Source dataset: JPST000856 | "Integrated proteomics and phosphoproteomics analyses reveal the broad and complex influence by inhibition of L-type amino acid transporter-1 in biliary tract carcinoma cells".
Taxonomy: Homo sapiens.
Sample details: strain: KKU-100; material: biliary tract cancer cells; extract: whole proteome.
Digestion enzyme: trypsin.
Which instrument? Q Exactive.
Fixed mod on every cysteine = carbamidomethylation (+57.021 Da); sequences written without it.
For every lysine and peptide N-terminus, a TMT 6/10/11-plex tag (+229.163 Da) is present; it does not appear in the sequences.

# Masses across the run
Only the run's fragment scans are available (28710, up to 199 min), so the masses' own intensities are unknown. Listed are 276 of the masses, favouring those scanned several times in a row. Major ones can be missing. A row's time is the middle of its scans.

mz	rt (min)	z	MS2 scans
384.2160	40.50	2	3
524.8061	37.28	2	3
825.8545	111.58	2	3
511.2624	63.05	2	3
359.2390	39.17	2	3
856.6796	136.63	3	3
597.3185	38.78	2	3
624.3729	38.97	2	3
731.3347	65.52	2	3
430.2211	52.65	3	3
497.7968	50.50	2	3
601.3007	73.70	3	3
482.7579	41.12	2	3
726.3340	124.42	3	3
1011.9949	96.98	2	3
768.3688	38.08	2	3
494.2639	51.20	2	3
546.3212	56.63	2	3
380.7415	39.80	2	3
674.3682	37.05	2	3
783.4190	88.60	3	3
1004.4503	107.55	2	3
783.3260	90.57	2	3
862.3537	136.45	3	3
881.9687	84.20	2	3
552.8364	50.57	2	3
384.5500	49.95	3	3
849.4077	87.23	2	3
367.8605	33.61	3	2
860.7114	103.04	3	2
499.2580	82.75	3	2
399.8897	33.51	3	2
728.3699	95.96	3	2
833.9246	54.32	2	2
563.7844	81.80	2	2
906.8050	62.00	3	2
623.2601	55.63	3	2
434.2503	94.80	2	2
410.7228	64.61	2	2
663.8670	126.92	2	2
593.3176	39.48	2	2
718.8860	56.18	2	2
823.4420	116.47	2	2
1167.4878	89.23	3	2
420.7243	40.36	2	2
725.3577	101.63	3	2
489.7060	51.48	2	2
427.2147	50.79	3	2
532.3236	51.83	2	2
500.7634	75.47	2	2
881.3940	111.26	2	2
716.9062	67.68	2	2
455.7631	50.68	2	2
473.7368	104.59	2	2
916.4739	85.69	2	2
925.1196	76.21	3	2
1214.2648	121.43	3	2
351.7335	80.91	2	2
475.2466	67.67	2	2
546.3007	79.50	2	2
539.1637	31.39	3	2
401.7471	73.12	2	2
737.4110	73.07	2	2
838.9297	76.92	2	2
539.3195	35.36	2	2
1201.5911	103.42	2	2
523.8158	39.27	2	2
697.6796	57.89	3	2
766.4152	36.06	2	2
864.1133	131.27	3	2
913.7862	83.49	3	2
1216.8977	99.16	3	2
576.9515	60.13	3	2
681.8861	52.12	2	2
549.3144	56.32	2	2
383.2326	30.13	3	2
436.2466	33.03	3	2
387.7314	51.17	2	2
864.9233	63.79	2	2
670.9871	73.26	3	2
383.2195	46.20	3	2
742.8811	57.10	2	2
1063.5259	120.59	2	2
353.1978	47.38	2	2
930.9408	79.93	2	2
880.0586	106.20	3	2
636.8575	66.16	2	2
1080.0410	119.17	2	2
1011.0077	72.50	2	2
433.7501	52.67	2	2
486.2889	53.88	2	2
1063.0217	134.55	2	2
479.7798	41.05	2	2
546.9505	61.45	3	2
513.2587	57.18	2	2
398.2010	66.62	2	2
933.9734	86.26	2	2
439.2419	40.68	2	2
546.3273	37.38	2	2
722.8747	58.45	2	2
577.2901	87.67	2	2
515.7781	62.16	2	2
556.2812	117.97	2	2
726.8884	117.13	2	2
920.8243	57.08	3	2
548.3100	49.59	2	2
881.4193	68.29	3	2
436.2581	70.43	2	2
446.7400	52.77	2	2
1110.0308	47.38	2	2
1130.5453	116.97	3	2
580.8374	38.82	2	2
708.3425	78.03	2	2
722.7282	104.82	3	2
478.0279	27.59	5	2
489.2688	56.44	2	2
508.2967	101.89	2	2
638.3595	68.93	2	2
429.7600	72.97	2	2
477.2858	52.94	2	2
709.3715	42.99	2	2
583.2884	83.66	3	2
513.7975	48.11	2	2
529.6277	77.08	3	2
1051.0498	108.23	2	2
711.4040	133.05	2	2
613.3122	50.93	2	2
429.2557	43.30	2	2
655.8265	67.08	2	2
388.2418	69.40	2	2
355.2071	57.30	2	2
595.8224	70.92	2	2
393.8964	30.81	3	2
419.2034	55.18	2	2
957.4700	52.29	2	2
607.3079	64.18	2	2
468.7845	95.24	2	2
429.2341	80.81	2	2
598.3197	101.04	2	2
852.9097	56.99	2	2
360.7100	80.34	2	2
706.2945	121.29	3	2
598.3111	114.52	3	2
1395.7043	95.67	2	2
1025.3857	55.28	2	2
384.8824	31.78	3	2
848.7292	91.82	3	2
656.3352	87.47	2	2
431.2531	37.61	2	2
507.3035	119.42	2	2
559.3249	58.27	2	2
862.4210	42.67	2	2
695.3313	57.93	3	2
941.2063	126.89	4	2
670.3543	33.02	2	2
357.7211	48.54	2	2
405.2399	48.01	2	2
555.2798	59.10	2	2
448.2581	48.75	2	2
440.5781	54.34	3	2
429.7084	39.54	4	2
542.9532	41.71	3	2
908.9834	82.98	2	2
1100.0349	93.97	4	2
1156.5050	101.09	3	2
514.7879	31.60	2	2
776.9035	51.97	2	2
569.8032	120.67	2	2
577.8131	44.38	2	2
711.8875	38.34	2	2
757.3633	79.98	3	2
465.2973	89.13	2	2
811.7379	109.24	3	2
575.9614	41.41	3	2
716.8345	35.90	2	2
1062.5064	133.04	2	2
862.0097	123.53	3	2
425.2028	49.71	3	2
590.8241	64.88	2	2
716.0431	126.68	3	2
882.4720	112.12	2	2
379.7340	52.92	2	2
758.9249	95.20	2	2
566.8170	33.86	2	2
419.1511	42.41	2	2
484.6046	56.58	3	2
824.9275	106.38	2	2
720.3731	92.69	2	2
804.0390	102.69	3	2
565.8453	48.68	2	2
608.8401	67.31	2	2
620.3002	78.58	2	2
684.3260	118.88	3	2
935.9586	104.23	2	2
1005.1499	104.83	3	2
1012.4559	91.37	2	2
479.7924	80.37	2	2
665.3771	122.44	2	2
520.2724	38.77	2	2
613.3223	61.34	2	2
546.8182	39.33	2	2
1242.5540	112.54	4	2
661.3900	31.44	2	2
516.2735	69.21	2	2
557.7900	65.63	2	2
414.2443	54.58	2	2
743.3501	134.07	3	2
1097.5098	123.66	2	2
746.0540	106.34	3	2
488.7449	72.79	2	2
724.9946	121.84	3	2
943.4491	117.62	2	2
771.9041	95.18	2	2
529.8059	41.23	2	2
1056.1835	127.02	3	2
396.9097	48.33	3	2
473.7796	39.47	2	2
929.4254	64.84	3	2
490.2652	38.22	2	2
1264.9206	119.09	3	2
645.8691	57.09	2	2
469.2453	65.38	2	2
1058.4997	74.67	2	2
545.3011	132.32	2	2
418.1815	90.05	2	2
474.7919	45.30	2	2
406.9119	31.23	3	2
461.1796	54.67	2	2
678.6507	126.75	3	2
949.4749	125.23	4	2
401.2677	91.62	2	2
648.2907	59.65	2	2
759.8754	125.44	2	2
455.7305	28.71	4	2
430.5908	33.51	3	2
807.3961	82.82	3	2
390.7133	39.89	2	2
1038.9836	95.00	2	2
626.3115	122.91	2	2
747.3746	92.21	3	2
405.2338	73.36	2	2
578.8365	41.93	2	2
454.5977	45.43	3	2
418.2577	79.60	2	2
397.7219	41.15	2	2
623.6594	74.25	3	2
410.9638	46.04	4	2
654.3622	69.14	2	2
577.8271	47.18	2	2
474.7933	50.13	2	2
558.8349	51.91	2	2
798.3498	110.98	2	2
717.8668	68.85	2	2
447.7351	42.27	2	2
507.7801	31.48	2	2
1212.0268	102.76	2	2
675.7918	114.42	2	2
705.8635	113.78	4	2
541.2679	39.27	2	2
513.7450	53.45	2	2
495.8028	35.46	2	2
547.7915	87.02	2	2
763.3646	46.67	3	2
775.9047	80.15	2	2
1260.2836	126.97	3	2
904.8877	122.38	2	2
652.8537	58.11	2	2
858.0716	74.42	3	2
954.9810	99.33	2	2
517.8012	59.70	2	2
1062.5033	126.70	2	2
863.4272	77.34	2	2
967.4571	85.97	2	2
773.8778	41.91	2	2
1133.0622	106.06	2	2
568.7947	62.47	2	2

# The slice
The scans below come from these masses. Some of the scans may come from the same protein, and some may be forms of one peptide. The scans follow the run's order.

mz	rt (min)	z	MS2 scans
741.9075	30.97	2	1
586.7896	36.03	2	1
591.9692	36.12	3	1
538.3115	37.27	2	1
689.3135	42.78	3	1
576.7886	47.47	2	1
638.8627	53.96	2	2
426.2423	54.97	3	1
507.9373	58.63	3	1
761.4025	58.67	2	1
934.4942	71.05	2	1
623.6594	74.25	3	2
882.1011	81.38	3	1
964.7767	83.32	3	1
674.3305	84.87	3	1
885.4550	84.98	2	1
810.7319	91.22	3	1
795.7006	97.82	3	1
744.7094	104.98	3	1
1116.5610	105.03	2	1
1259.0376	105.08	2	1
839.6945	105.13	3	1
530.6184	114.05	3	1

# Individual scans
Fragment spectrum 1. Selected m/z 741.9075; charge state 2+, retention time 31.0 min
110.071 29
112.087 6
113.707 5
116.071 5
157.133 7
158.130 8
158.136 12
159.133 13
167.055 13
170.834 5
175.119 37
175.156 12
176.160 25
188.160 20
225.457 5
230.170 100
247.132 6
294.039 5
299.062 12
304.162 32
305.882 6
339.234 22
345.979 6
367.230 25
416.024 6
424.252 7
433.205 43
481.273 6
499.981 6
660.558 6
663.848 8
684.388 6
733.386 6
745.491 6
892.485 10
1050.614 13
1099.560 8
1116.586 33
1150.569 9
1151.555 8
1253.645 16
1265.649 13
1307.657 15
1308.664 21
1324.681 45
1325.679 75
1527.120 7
Call: HGGPKDEER - 0.99
Source protein: Superoxide dismutase [Cu-Zn] (SOD1, P00441)
Fragment annotation:
imm. H 110.071
imm. R-17 112.087
y1 175.119
intact tag 230.170
y2 304.162
a1 339.234
b1 367.230
b2 424.252
y3 433.205
b3 481.273
b6 1050.614
y8-17 1099.560
y8 1116.586

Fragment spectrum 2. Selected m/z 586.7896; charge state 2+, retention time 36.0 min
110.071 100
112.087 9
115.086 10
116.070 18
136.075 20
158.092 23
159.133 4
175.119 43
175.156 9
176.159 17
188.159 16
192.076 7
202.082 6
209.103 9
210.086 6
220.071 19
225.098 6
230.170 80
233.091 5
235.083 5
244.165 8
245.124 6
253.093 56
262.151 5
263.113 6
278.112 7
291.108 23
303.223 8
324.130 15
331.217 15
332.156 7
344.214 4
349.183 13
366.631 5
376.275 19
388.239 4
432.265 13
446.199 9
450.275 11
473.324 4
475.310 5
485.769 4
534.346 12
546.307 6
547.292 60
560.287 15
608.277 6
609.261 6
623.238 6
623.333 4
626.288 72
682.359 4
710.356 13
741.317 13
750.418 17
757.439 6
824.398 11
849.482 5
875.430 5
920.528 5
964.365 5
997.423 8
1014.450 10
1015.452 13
Call: TTN(deam)YNSSR - 0.99
Source protein: Polyadenylate-binding protein 2 (PABPN1, Q86U42) (or a close relative)
Fragment annotation:
imm. R-17 112.087
imm. Y 136.075
y1-17 158.092
y1 175.119
intact tag 230.170
y2-17 245.124
y2 262.151
a1 303.223
b1 331.217
y3-17 332.156
y3 349.183
b2 432.265
y4-17 446.199
b3 547.292
y5-18 608.277
y5-17 609.261
y5 626.288
a4 682.359
b4 710.356
y6 741.317
b5 824.398

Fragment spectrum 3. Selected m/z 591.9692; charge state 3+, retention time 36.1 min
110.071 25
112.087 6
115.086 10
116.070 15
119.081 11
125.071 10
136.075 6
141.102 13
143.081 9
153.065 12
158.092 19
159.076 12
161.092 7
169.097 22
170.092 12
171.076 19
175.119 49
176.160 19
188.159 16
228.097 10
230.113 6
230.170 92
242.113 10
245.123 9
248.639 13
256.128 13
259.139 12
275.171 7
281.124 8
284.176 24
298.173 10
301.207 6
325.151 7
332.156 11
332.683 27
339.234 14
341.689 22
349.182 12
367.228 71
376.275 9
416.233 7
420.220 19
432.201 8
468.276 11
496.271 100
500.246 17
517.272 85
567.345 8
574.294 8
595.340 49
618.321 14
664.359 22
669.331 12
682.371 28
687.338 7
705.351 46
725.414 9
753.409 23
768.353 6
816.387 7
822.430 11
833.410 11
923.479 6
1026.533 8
Call: HEVSASTQSTPASSR - 0.99
Source protein: Spectrin beta chain, non-erythrocytic 1 (SPTBN1, Q01082)
Fragment annotation:
imm. H 110.071
imm. R-17 112.087
internal PA-28 141.102
y1-17 158.092
internal SA 159.076
internal PA 169.097
y1 175.119
internal TQ 230.113
intact tag 230.170
y2-17 245.123
b2(2+) 248.639
internal PAS 256.128
y5(2+) 259.139
b3(2+) 298.173
y3-17 332.156
b4-18(2+) 332.683
a1 339.234
b4(2+) 341.689
y3 349.182
b1 367.228
y4 420.220
a2 468.276
b2 496.271
y5-17 500.246
y5 517.272
a3 567.345
b3 595.340
y6 618.321
b4-18 664.359
b11-17(2+) 669.331
b4 682.371
y7-18 687.338
y7 705.351
a5 725.414
b5 753.409
y8-17 816.387
b6-18 822.430
y8 833.410
b7-18 923.479

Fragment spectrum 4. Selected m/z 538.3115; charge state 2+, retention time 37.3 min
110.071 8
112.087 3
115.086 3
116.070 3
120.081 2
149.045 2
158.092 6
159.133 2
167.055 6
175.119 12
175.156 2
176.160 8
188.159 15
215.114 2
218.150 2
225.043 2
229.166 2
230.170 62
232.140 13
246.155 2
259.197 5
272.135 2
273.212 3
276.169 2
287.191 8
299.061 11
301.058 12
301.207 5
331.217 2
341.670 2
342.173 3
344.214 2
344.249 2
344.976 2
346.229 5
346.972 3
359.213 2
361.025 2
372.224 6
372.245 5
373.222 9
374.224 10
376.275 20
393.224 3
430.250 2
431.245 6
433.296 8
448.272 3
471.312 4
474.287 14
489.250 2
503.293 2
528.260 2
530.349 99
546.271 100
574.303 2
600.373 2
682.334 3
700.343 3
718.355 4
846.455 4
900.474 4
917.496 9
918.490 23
Call: GSGDPGK - 0.99
Source protein: Transcription factor Sp1 (SP1, P08047)
Fragment annotation:
intact tag 230.170
a1 259.197
b1 287.191
a2 346.229
b2 374.224
y1 376.275
b3 431.245
y2 433.296
b4-18 528.260
y3 530.349
b4 546.271
b6-18 682.334
b6 700.343

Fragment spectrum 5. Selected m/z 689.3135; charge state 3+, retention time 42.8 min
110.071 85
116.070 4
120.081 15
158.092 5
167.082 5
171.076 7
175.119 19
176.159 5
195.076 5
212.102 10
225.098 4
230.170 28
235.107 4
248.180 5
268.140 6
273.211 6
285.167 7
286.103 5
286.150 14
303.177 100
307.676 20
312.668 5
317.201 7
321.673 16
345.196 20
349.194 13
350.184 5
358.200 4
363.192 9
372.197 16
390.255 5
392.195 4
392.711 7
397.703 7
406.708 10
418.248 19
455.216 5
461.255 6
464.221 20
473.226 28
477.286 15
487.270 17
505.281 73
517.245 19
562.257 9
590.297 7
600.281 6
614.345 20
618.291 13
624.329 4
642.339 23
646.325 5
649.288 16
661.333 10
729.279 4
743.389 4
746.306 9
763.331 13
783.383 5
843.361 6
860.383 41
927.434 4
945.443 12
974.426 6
Call: STSHTSDFNPNSGSDQR - 0.90
Source protein: Ataxin-2 (ATXN2, Q99700)
Fragment annotation:
imm. H 110.071
imm. F 120.081
y1-17 158.092
y1 175.119
internal NP 212.102
internal SH 225.098
intact tag 230.170
y2-18 285.167
y2-17 286.150
y2 303.177
b4-18(2+) 312.668
b1 317.201
b4(2+) 321.673
b5-18(2+) 363.192
b5(2+) 372.197
a2 390.255
b6-18(2+) 406.708
b2 418.248
b7-18(2+) 464.221
b7(2+) 473.226
a3 477.286
b3-18 487.270
b3 505.281
y5 562.257
a4 614.345
b4-18 624.329
b4 642.339
y6 649.288
b5 743.389
y7-17 746.306
y7 763.331
y8-17 843.361
y8 860.383
b7-18 927.434
b7 945.443
y9 974.426

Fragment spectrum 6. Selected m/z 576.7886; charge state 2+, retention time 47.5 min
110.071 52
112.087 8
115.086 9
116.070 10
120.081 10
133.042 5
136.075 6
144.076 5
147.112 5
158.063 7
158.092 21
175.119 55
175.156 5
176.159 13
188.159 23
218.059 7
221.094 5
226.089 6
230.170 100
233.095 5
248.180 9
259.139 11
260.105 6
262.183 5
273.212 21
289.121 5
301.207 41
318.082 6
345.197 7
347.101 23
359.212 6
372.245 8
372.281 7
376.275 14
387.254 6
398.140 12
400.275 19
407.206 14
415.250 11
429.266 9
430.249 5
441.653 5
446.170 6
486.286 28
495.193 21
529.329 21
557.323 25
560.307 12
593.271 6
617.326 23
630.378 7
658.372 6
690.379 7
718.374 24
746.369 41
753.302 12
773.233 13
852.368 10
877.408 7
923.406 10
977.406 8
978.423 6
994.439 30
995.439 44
Call: AVCGEMTR - 0.99
Source protein: Dual E2 ubiquitin-conjugating enzyme/E3 ubiquitin-protein ligase BIRC6 (BIRC6, Q9NR09)
Fragment annotation:
imm. R-17 112.087
imm. C(cam) 133.042
y1-17 158.092
y1 175.119
intact tag 230.170
y2-17 259.139
a1 273.212
b1 301.207
internal CGE 347.101
a2 372.281
b2 400.275
y3 407.206
internal VCGE 446.170
b3 560.307
y5 593.271
b4 617.326
a5 718.374
b5 746.369
y6 753.302
y7 852.368
b6 877.408

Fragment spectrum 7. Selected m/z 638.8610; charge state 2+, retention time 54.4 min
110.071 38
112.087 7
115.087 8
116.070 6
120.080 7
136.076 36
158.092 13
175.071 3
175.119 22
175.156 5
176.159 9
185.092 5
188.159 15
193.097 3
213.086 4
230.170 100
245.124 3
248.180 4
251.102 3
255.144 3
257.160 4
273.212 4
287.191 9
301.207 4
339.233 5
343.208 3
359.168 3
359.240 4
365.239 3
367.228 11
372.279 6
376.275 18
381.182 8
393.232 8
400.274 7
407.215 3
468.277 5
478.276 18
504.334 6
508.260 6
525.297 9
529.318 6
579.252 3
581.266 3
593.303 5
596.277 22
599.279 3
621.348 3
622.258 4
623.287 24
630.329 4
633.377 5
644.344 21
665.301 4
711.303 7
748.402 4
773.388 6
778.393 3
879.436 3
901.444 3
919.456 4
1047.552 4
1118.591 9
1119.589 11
Call: GLEDEQK - 0.90
Source protein: Cytochrome b-c1 complex subunit 6, mitochondrial (UQCRH, P07919) (or a close relative)
Fragment annotation:
intact tag 230.170
b1 287.191
a2 372.279
y1 376.275
b2 400.274
y2 504.334
b3 529.318
y3 633.377
b4 644.344
y4 748.402
b5 773.388
b6 901.444

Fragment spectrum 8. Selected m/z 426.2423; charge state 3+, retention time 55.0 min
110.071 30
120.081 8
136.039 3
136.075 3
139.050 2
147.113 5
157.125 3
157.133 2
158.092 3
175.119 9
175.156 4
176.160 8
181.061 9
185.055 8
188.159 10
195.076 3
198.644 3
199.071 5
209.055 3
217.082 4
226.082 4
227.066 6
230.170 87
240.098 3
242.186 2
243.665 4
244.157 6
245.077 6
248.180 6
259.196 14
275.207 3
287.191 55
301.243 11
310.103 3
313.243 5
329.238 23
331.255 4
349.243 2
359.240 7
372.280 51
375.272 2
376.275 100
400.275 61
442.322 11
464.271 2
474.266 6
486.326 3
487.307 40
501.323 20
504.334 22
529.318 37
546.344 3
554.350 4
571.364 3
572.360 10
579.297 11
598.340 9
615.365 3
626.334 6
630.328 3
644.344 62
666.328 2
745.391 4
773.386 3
Same neutral mass as scan 7, at another charge. Recurring here: that scan's b1, b2, b3, b4, b5, y1 and y2.
Call: GLEDEQK - 0.98
Source protein: Cytochrome b-c1 complex subunit 6, mitochondrial (UQCRH, P07919) (or a close relative)
Fragment annotation:
internal ED-28 217.082
internal ED-18 227.066
intact tag 230.170
y2-17(2+) 244.157
internal ED 245.077
a1 259.196
b1 287.191
a2 372.280
y1 376.275
b2 400.275
y2-18 486.326
y2-17 487.307
a3 501.323
y2 504.334
b3 529.318
y3-18 615.365
b4-18 626.334
b4 644.344
a5 745.391
b5 773.386

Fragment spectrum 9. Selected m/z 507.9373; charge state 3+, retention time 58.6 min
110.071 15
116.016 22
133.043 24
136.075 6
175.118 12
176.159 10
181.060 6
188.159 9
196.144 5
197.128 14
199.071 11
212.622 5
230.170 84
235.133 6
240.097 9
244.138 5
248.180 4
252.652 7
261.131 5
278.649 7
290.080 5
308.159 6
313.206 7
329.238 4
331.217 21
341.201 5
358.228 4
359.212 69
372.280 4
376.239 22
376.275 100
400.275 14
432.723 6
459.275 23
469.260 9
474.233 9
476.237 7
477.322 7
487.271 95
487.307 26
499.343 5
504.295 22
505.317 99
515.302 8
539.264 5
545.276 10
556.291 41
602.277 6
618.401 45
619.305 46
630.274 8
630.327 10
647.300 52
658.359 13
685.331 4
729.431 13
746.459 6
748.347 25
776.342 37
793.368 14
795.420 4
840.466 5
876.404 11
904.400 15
Call: EQCEQLEK - 0.99
Source protein: Cytochrome b-c1 complex subunit 6, mitochondrial (UQCRH, P07919) (or a close relative)
Fragment annotation:
imm. C(cam) 133.043
intact tag 230.170
internal CE 290.080
a1 331.217
b1 359.212
y1 376.275
a2 459.275
b2-18 469.260
b2 487.271
y2-18 487.307
y2 505.317
y3 618.401
a3 619.305
b3-17 630.274
b3 647.300
y4-17 729.431
y4 746.459
a4 748.347
b4 776.342
a5 876.404
b5 904.400

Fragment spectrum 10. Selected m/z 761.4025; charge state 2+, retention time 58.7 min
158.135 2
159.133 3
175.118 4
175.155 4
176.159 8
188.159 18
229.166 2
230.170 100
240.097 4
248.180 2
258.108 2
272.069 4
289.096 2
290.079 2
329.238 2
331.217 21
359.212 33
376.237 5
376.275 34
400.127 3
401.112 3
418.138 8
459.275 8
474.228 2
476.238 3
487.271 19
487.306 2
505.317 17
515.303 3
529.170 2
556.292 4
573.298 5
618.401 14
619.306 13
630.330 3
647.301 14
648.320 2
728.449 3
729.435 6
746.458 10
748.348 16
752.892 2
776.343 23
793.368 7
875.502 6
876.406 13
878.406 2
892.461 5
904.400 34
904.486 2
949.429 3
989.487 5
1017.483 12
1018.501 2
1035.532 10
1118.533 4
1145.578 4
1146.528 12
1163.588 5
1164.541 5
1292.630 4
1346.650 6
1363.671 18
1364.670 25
Same neutral mass as scan 9, at another charge and at about the same time. The peaks in common include scan 9's b2, b3, b4, b5, y1, y2, y3 and y4.
Call: EQCEQLEK - 0.99
Source protein: Cytochrome b-c1 complex subunit 6, mitochondrial (UQCRH, P07919) (or a close relative)
Fragment annotation:
intact tag 230.170
internal EQ-18 240.097
internal EQ 258.108
internal CE-18 272.069
internal QC 289.096
internal CE 290.079
a1 331.217
b1 359.212
y1 376.275
internal QCE-18 400.127
internal QCE 418.138
a2 459.275
b2 487.271
y2-18 487.306
y2 505.317
y7-18(2+) 573.298
y3 618.401
a3 619.306
b3 647.301
y4-18 728.449
y4-17 729.435
y4 746.458
a4 748.348
prec-17(2+) 752.892
b4 776.343
y5 875.502
a5 876.406
b5 904.400
a6 989.487
b6 1017.483
y6-17 1018.501
y6 1035.532
a7 1118.533
y7-18 1145.578
b7 1146.528
y7 1163.588

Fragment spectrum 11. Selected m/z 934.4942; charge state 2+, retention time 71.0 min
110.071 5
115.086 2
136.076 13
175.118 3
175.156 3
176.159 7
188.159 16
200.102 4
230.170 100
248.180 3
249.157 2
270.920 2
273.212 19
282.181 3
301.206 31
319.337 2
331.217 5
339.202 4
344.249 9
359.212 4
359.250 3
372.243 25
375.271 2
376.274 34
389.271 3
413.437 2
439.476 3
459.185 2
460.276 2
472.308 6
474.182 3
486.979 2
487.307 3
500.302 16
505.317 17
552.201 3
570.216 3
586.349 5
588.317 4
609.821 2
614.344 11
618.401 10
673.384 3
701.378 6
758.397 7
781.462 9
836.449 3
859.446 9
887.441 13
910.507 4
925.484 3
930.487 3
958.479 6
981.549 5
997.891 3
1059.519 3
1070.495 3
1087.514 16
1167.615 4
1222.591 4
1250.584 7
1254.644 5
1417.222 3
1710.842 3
Call: AAQNSGEAEYIEK - 0.99
Source protein: Laminin subunit beta-1 (LAMB1, P07942)
Fragment annotation:
imm. Y 136.076
internal AQ 200.102
intact tag 230.170
a1 273.212
b1 301.206
a2 344.249
y1-17 359.250
b2 372.243
y1 376.274
a3 472.308
y2-18 487.307
b3 500.302
y2 505.317
a4 586.349
b4 614.344
y3 618.401
a5 673.384
b5 701.378
b6 758.397
y4 781.462
a7 859.446
b7 887.441
y5 910.507
prec-18(2+) 925.484
a8 930.487
b8 958.479
y6 981.549
a9 1059.519
b9-17 1070.495
b9 1087.514
y8 1167.615
a10 1222.591
b10 1250.584
y9 1254.644

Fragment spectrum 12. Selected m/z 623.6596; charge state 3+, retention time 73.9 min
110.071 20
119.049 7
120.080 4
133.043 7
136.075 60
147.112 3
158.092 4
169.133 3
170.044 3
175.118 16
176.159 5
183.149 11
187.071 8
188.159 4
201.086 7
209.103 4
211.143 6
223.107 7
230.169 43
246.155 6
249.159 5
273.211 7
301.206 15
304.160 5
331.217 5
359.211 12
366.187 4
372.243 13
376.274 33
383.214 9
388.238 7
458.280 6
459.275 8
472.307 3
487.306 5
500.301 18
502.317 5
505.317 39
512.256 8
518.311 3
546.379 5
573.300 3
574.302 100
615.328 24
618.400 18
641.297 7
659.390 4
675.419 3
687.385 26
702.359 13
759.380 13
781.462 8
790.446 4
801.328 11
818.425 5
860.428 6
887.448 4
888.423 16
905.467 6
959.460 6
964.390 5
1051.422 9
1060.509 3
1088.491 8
Against scan 11, the neutral mass is about 0.98 Da heavier. The peaks in common include scan 11's b1, b2, b3, y1, y2, y3 and y4. Shifted by that mass: scan 11's b4 to 615.328, b5 to 702.359, b6 to 759.380, b7 to 888.423, b8 to 959.460.
Call: AAQN(deam)SGEAEYIEK - 0.99
Source protein: Laminin subunit beta-1 (LAMB1, P07942)
Fragment annotation:
imm. Y 136.075
internal GE 187.071
internal EA 201.086
intact tag 230.169
a1 273.211
b1 301.206
b2 372.243
y1 376.274
a3 472.307
y2-18 487.306
b3 500.301
y2 505.317
b4 615.328
y3 618.400
b5 702.359
b6 759.380
y4 781.462
a7 860.428
b7 888.423
b8 959.460

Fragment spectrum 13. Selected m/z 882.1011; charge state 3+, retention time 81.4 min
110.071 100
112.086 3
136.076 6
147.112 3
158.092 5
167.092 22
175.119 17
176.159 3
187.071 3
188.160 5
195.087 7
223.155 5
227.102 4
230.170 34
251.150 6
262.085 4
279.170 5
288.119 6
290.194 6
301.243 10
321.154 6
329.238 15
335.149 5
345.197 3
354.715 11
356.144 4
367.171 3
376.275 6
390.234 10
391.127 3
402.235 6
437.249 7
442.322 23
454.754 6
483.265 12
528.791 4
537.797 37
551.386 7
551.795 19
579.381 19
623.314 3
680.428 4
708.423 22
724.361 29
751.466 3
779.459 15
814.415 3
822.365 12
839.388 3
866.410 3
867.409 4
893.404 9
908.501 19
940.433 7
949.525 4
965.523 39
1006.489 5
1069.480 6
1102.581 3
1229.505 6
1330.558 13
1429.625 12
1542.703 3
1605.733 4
Call: VLHEAEGHIVTCETN(deam)TGEVYR - 0.99
Source protein: Small nuclear ribonucleoprotein Sm D3 (SNRPD3, P62318)
Fragment annotation:
imm. H 110.071
imm. R-17 112.086
imm. Y 136.076
y1-17 158.092
internal GH-28 167.092
y1 175.119
internal EG 187.071
internal GH 195.087
internal LH-28 223.155
intact tag 230.170
internal LH 251.150
internal TC 262.085
internal TGE 288.119
b3(2+) 290.194
a1 301.243
y2-17 321.154
b1 329.238
b4(2+) 354.715
b5(2+) 390.234
internal TCE 391.127
y3 437.249
b2 442.322
b6(2+) 454.754
b7(2+) 483.265
a3 551.386
b8(2+) 551.795
b3 579.381
y5 623.314
a4 680.428
b4 708.423
y6 724.361
a5 751.466
b5 779.459
y7-17 822.365
y7 839.388
b6 908.501
y8 940.433
b7 965.523
y9 1069.480
b8 1102.581
y10 1229.505
y11 1330.558
y12 1429.625
y13 1542.703

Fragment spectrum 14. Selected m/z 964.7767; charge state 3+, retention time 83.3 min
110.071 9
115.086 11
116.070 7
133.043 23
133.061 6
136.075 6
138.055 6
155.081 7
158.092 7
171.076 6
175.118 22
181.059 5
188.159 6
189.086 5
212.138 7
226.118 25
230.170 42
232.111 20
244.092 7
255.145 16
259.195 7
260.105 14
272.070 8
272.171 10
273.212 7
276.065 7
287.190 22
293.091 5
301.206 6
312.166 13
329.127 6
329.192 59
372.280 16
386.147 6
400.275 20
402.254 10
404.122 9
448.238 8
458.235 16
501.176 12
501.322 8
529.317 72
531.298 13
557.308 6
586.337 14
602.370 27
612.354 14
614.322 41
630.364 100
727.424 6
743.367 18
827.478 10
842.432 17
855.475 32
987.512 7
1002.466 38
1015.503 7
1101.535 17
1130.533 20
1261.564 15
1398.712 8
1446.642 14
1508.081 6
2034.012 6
Call: GIETPQCDQSTGQCVCVEGVEGPR - 0.99
Source protein: Laminin subunit beta-1 (LAMB1, P07942)
Fragment annotation:
imm. C(cam) 133.043
internal GP 155.081
y1-17 158.092
internal ST-18 171.076
y1 175.118
internal ST 189.086
internal PQ 226.118
intact tag 230.170
internal CV-28 232.111
internal DQ 244.092
y2-17 255.145
a1 259.195
internal CV 260.105
y2 272.171
internal CD 276.065
b1 287.190
y3-17 312.166
y3 329.192
a2 372.280
internal PQC 386.147
b2 400.275
internal QCD 404.122
y4 458.235
internal PQCD 501.176
a3 501.322
b3 529.317
y5 557.308
a4 602.370
b4-18 612.354
y6 614.322
b4 630.364
b5 727.424
y7 743.367
a6 827.478
y8 842.432
b6 855.475
a7 987.512
y9 1002.466
b7 1015.503
y10 1101.535
b8 1130.533
y11 1261.564
y13 1446.642

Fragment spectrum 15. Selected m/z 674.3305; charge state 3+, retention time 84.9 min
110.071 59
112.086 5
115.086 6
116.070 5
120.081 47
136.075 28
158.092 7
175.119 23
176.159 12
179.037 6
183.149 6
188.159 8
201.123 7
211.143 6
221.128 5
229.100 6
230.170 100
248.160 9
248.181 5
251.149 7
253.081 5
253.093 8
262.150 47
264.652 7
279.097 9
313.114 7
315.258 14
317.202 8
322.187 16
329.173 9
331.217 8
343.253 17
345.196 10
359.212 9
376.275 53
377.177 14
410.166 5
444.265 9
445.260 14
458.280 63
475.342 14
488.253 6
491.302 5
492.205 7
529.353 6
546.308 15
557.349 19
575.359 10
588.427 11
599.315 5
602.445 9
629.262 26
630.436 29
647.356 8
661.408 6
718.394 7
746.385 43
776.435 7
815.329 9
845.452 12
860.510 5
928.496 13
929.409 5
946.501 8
Call: SQTEAVTFLAN(deam)HDDSR - 0.98
Source protein: Polymerase delta-interacting protein 2 (POLDIP2, Q9Y2S7)
Fragment annotation:
imm. H 110.071
imm. R-17 112.086
imm. F 120.081
y1-17 158.092
y1 175.119
intact tag 230.170
y2 262.150
b1 317.202
y3 377.177
b2 445.260
y4 492.205
b3 546.308
y5 629.262
a5 718.394
b5 746.385
y7 815.329
b6 845.452
b7-18 928.496
b7 946.501

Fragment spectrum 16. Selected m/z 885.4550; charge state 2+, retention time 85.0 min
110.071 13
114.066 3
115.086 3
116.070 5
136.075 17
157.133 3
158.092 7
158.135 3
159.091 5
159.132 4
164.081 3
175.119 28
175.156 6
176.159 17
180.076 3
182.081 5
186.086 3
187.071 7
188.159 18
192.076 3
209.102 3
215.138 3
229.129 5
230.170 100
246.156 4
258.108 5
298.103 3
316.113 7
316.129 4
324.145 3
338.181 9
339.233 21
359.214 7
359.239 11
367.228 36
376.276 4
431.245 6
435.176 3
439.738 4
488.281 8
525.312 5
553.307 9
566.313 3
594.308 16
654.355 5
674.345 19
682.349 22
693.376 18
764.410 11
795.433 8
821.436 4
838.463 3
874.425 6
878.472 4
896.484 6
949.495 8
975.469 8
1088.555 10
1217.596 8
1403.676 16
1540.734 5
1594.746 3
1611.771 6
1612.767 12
Call: HWELTAEGEEIAR - 0.99
Source protein: Phenylalanine--tRNA ligase alpha subunit (FARSA, Q9Y285)
Fragment annotation:
imm. H 110.071
y1-17 158.092
imm. W 159.091
y1 175.119
internal EG 187.071
internal LT 215.138
y2-17 229.129
intact tag 230.170
y2 246.156
internal AEG 258.108
internal EGE-18 298.103
internal EGE 316.113
internal WE 316.129
a1 339.233
y3 359.239
b1 367.228
y4 488.281
a2 525.312
b2 553.307
a3 654.355
y6 674.345
b3 682.349
b4 795.433
y8 874.425
b5-18 878.472
b5 896.484
y9 975.469
y10 1088.555
y11 1217.596
y12 1403.676

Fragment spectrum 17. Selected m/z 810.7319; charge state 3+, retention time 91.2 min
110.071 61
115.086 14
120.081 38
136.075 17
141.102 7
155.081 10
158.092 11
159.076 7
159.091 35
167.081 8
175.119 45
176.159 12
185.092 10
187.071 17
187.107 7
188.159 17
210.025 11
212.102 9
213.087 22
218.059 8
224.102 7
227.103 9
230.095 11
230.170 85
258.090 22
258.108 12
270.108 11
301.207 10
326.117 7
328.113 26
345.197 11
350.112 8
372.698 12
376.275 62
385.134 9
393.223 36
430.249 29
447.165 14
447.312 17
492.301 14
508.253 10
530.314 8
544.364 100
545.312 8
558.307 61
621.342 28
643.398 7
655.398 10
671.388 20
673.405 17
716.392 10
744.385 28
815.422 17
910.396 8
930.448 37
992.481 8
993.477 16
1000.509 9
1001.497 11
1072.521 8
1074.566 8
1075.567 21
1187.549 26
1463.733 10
Call: AEQWADAADVSGPDDEPAK - 0.99
Source protein: Signal-induced proliferation-associated 1-like protein 2 (SIPA1L2, Q9P2F8)
Fragment annotation:
imm. W 159.091
intact tag 230.170
internal ADA 258.108
internal GPD 270.108
b1 301.207
internal PDD 328.113
y1 376.275
internal GPDD 385.134
b2 430.249
y2 447.312
a3 530.314
y3 544.364
b3 558.307
y4-18 655.398
y4 673.405
a4 716.392
b4 744.385
b5 815.422
b6 930.448
y7 1000.509
b8 1072.521
b9 1187.549

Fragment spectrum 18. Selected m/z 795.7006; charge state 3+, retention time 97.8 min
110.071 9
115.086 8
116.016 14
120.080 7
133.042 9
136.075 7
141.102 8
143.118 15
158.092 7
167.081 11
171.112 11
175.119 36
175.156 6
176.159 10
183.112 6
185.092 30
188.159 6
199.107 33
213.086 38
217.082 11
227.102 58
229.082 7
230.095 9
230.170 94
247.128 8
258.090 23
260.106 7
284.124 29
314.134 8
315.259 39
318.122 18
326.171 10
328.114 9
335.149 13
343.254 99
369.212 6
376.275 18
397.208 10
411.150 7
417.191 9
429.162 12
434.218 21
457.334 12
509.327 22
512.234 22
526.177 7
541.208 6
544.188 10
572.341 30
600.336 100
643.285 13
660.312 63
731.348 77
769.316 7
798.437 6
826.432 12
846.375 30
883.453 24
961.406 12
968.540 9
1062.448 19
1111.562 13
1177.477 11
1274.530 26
Call: LPCPEGLDPDTDDAPEVCR - 0.99
Source protein: Dual E2 ubiquitin-conjugating enzyme/E3 ubiquitin-protein ligase BIRC6 (BIRC6, Q9NR09)
Fragment annotation:
imm. C(cam) 133.042
internal GL-28 143.118
y1-17 158.092
internal GL 171.112
y1 175.119
internal DP-28 185.092
internal PE-28 199.107
internal DP 213.086
internal DT 217.082
internal PE 227.102
internal PC-28 230.095
intact tag 230.170
internal PC 258.090
internal VC 260.106
internal PEG 284.124
internal PDT 314.134
a1 315.259
y2-17 318.122
internal LDP 326.171
internal DPD 328.114
y2 335.149
b1 343.254
internal PEGL 397.208
y3-17 417.191
internal DPDT 429.162
y3 434.218
internal PEGLD 512.234
internal PCPEG 541.208
internal PDTDD 544.188
a3 572.341
b3 600.336
y5-17 643.285
y5 660.312
y6 731.348
a5 798.437
b5 826.432
y7 846.375
b6 883.453
y8 961.406
y9 1062.448
b8 1111.562
y10 1177.477
y11 1274.530

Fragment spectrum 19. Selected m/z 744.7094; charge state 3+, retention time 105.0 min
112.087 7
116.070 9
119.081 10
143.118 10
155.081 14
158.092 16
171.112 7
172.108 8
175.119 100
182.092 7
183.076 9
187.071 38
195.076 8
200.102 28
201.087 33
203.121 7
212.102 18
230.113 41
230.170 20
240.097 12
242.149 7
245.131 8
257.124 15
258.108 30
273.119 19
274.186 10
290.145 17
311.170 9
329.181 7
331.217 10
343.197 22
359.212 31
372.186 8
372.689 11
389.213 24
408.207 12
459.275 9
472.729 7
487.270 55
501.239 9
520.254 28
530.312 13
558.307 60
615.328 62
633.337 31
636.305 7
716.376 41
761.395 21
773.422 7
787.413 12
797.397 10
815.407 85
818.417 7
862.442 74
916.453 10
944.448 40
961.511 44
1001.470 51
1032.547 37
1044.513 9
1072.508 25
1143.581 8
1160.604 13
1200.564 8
Call: EQAGEAEGAQAVTQLMVDR - 0.99
Source protein: AP-3 complex subunit delta-1 (AP3D1, O14617)
Fragment annotation:
imm. R-17 112.087
internal AV-28 143.118
y1-17 158.092
internal AV 171.112
internal QA-28 172.108
y1 175.119
internal EA-18 183.076
internal GE 187.071
internal QA 200.102
internal EA 201.087
internal TQ-18 212.102
internal TQ 230.113
intact tag 230.170
internal AGE-18 240.097
internal QL 242.149
internal LM 245.131
internal QAG 257.124
internal AGE 258.108
y2-17 273.119
y2 290.145
internal VTQ-18 311.170
internal VTQ 329.181
a1 331.217
internal TQL 343.197
b1 359.212
y3-17 372.186
y6-17(2+) 372.689
y3 389.213
a2 459.275
b2 487.270
y4 520.254
a3 530.312
b3 558.307
b4 615.328
y5 633.337
y6 761.395
a6 787.413
b6-18 797.397
b6 815.407
y7 862.442
a7 916.453
b7 944.448
y8 961.511
b8 1001.470
y9 1032.547
a9 1044.513
b9 1072.508
y10-17 1143.581
y10 1160.604
b10 1200.564

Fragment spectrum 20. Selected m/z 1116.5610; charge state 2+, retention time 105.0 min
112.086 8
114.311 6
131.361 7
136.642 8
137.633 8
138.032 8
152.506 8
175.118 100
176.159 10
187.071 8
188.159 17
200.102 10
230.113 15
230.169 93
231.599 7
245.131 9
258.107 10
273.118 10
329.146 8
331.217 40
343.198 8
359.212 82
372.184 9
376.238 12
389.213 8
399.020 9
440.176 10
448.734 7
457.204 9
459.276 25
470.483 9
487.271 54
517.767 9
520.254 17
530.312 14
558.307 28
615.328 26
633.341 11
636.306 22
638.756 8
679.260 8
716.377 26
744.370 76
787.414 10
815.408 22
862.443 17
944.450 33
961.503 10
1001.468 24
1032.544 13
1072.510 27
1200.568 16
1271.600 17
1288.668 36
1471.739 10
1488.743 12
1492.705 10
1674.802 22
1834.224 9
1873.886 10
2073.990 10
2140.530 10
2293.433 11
Same neutral mass as scan 19, at another charge and at about the same time. Shared peaks include that scan's b10, y1, y3, y4, y5, y7, y8 and y9.
Call: EQAGEAEGAQAVTQLMVDR - 0.99
Source protein: AP-3 complex subunit delta-1 (AP3D1, O14617)
Fragment annotation:
imm. R-17 112.086
y1 175.118
internal GE 187.071
internal QA 200.102
internal TQ 230.113
intact tag 230.169
internal LM 245.131
internal AGE 258.107
y2-17 273.118
internal AGEA 329.146
a1 331.217
internal TQL 343.198
b1 359.212
y3-17 372.184
y3 389.213
a2 459.276
b2 487.271
y4 520.254
a3 530.312
b3 558.307
b4 615.328
y5 633.341
a5 716.377
b5 744.370
a6 787.414
b6 815.408
y7 862.443
b7 944.450
y8 961.503
b8 1001.468
y9 1032.544
b9 1072.510
b10 1200.568
b11 1271.600
y12 1288.668
y14 1488.743
y16 1674.802
y18 1873.886

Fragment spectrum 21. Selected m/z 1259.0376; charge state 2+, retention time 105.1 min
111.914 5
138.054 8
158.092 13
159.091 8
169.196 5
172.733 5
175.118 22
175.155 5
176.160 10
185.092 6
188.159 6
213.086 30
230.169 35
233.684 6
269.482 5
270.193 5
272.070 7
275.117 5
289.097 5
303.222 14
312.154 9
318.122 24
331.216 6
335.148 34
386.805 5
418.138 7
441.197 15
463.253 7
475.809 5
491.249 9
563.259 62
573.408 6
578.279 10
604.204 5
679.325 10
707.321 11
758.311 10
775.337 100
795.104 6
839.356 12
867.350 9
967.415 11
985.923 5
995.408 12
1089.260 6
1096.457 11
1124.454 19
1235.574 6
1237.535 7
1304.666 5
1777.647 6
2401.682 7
Call: TCSECQELFWGDPDVECR - 0.99
Source protein: Laminin subunit beta-1 (LAMB1, P07942)
Fragment annotation:
y1-17 158.092
imm. W 159.091
y1 175.118
internal DP-28 185.092
internal DP 213.086
intact tag 230.169
internal CQ 289.097
a1 303.222
internal PDV 312.154
y2-17 318.122
b1 331.216
y2 335.148
internal ECQ 418.138
internal PDVE 441.197
a2 463.253
b2 491.249
y4 563.259
b3 578.279
a4 679.325
b4 707.321
y6-17 758.311
y6 775.337
a5 839.356
b5 867.350
a6 967.415
b6 995.408
a7 1096.457
b7 1124.454
b8 1237.535

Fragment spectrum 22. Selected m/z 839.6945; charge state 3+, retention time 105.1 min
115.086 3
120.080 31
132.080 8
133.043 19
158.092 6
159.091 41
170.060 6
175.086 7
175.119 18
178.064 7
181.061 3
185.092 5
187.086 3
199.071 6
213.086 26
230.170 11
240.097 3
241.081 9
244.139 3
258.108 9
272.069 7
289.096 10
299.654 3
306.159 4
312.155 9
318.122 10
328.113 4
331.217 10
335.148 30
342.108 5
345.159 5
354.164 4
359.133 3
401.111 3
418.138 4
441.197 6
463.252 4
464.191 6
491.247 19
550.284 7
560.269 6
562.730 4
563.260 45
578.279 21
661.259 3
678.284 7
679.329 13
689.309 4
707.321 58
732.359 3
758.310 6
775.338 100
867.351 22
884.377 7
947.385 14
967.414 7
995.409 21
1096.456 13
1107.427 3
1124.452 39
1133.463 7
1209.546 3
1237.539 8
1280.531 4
The same neutral mass as scan 21, at another charge and at about the same time. Shared peaks include scan 21's b5, b6, b7, b8, y1, y2, y4 and y6.
Call: TCSECQELFWGDPDVECR - 0.99
Source protein: Laminin subunit beta-1 (LAMB1, P07942)
Fragment annotation:
imm. F 120.080
imm. C(cam) 133.043
y1-17 158.092
imm. W 159.091
y1 175.119
internal DP-28 185.092
internal DP 213.086
intact tag 230.170
internal QE-18 240.097
internal QE 258.108
internal CQ 289.096
internal PDV 312.155
y2-17 318.122
internal DPD 328.113
b1 331.217
y2 335.148
internal WGD 359.133
internal ECQ 418.138
internal PDVE 441.197
a2 463.252
y3 464.191
b2 491.247
a3 550.284
b3-18 560.269
y4 563.260
b3 578.279
y5-17 661.259
y5 678.284
a4 679.329
b4-18 689.309
b4 707.321
y6-17 758.310
y6 775.338
b5 867.351
y8 947.385
a6 967.414
b6 995.409
a7 1096.456
b7-17 1107.427
b7 1124.452
y9 1133.463
a8 1209.546
b8 1237.539
y10 1280.531

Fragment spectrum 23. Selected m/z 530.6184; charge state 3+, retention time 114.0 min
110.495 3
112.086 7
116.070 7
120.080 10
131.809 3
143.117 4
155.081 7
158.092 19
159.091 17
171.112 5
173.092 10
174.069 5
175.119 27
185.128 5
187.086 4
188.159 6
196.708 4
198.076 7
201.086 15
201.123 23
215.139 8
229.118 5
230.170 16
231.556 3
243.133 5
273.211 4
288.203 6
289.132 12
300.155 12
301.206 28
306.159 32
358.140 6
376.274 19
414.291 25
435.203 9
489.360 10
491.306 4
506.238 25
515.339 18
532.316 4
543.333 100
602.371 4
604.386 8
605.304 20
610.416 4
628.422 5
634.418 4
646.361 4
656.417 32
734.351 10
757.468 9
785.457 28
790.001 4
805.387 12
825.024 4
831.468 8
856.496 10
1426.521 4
Call: ALELEAEVAEMR - 0.99
Source protein: Cerebellar degeneration-related protein 2 (CDR2, Q01850)
Fragment annotation:
imm. R-17 112.086
internal VA-28 143.117
y1-17 158.092
internal VA 171.112
internal EA-28 173.092
y1 175.119
internal EA 201.086
internal EV-28 201.123
internal LE-28 215.139
internal EV 229.118
intact tag 230.170
internal LE 243.133
a1 273.211
y2-17 289.132
internal AEV 300.155
b1 301.206
y2 306.159
b2 414.291
y3 435.203
y4 506.238
a3 515.339
b3 543.333
y5 605.304
a4 628.422
b4 656.417
y6 734.351
a5 757.468
b5 785.457
y7 805.387
b6 856.496

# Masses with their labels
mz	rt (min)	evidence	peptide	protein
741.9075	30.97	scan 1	HGGPKDEER	SOD1
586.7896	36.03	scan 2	TTN(deam)YNSSR	PABPN1 (or a close relative)
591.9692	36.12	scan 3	HEVSASTQSTPASSR	SPTBN1
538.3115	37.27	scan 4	GSGDPGK	SP1
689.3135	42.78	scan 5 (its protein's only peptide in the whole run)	STSHTSDFNPNSGSDQR	ATXN2 (rests on one peptide)
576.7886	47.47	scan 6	AVCGEMTR	BIRC6
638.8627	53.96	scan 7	GLEDEQK	UQCRH (or a close relative)
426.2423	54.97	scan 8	GLEDEQK	UQCRH (or a close relative)
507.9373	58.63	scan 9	EQCEQLEK	UQCRH (or a close relative)
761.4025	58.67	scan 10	EQCEQLEK	UQCRH (or a close relative)
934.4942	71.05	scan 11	AAQNSGEAEYIEK	LAMB1
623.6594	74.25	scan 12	AAQN(deam)SGEAEYIEK	LAMB1
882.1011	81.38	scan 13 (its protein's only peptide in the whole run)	VLHEAEGHIVTCETN(deam)TGEVYR	SNRPD3 (rests on one peptide)
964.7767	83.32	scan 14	GIETPQCDQSTGQCVCVEGVEGPR	LAMB1
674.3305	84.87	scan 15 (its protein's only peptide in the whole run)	SQTEAVTFLAN(deam)HDDSR	POLDIP2 (rests on one peptide)
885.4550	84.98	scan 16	HWELTAEGEEIAR	FARSA
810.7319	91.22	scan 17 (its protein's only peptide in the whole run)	AEQWADAADVSGPDDEPAK	SIPA1L2 (rests on one peptide)
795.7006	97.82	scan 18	LPCPEGLDPDTDDAPEVCR	BIRC6
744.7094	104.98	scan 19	EQAGEAEGAQAVTQLMVDR	AP3D1
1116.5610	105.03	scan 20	EQAGEAEGAQAVTQLMVDR	AP3D1
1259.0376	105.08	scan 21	TCSECQELFWGDPDVECR	LAMB1
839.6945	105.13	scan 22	TCSECQELFWGDPDVECR	LAMB1
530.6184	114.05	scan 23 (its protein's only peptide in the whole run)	ALELEAEVAEMR	CDR2 (rests on one peptide)

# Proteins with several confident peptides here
- Scans 6 and 18: 2 peptides of Dual E2 ubiquitin-conjugating enzyme/E3 ubiquitin-protein ligase BIRC6 (BIRC6, Q9NR09). These scans cover residues 2908-2915 and 4811-4829 of its 4857 residues.
- Scans 7, 8, 9 and 10: 2 peptides of Cytochrome b-c1 complex subunit 6, mitochondrial (UQCRH, P07919). These scans cover residues 2-8 and 35-42 of its 91 residues. Each could also come from a close relative.
- Scans 11, 12, 14, 21 and 22: 3 peptides of Laminin subunit beta-1 (LAMB1, P07942). These scans cover residues 1113-1130, 1138-1161 and 1662-1674 of its 1786 residues.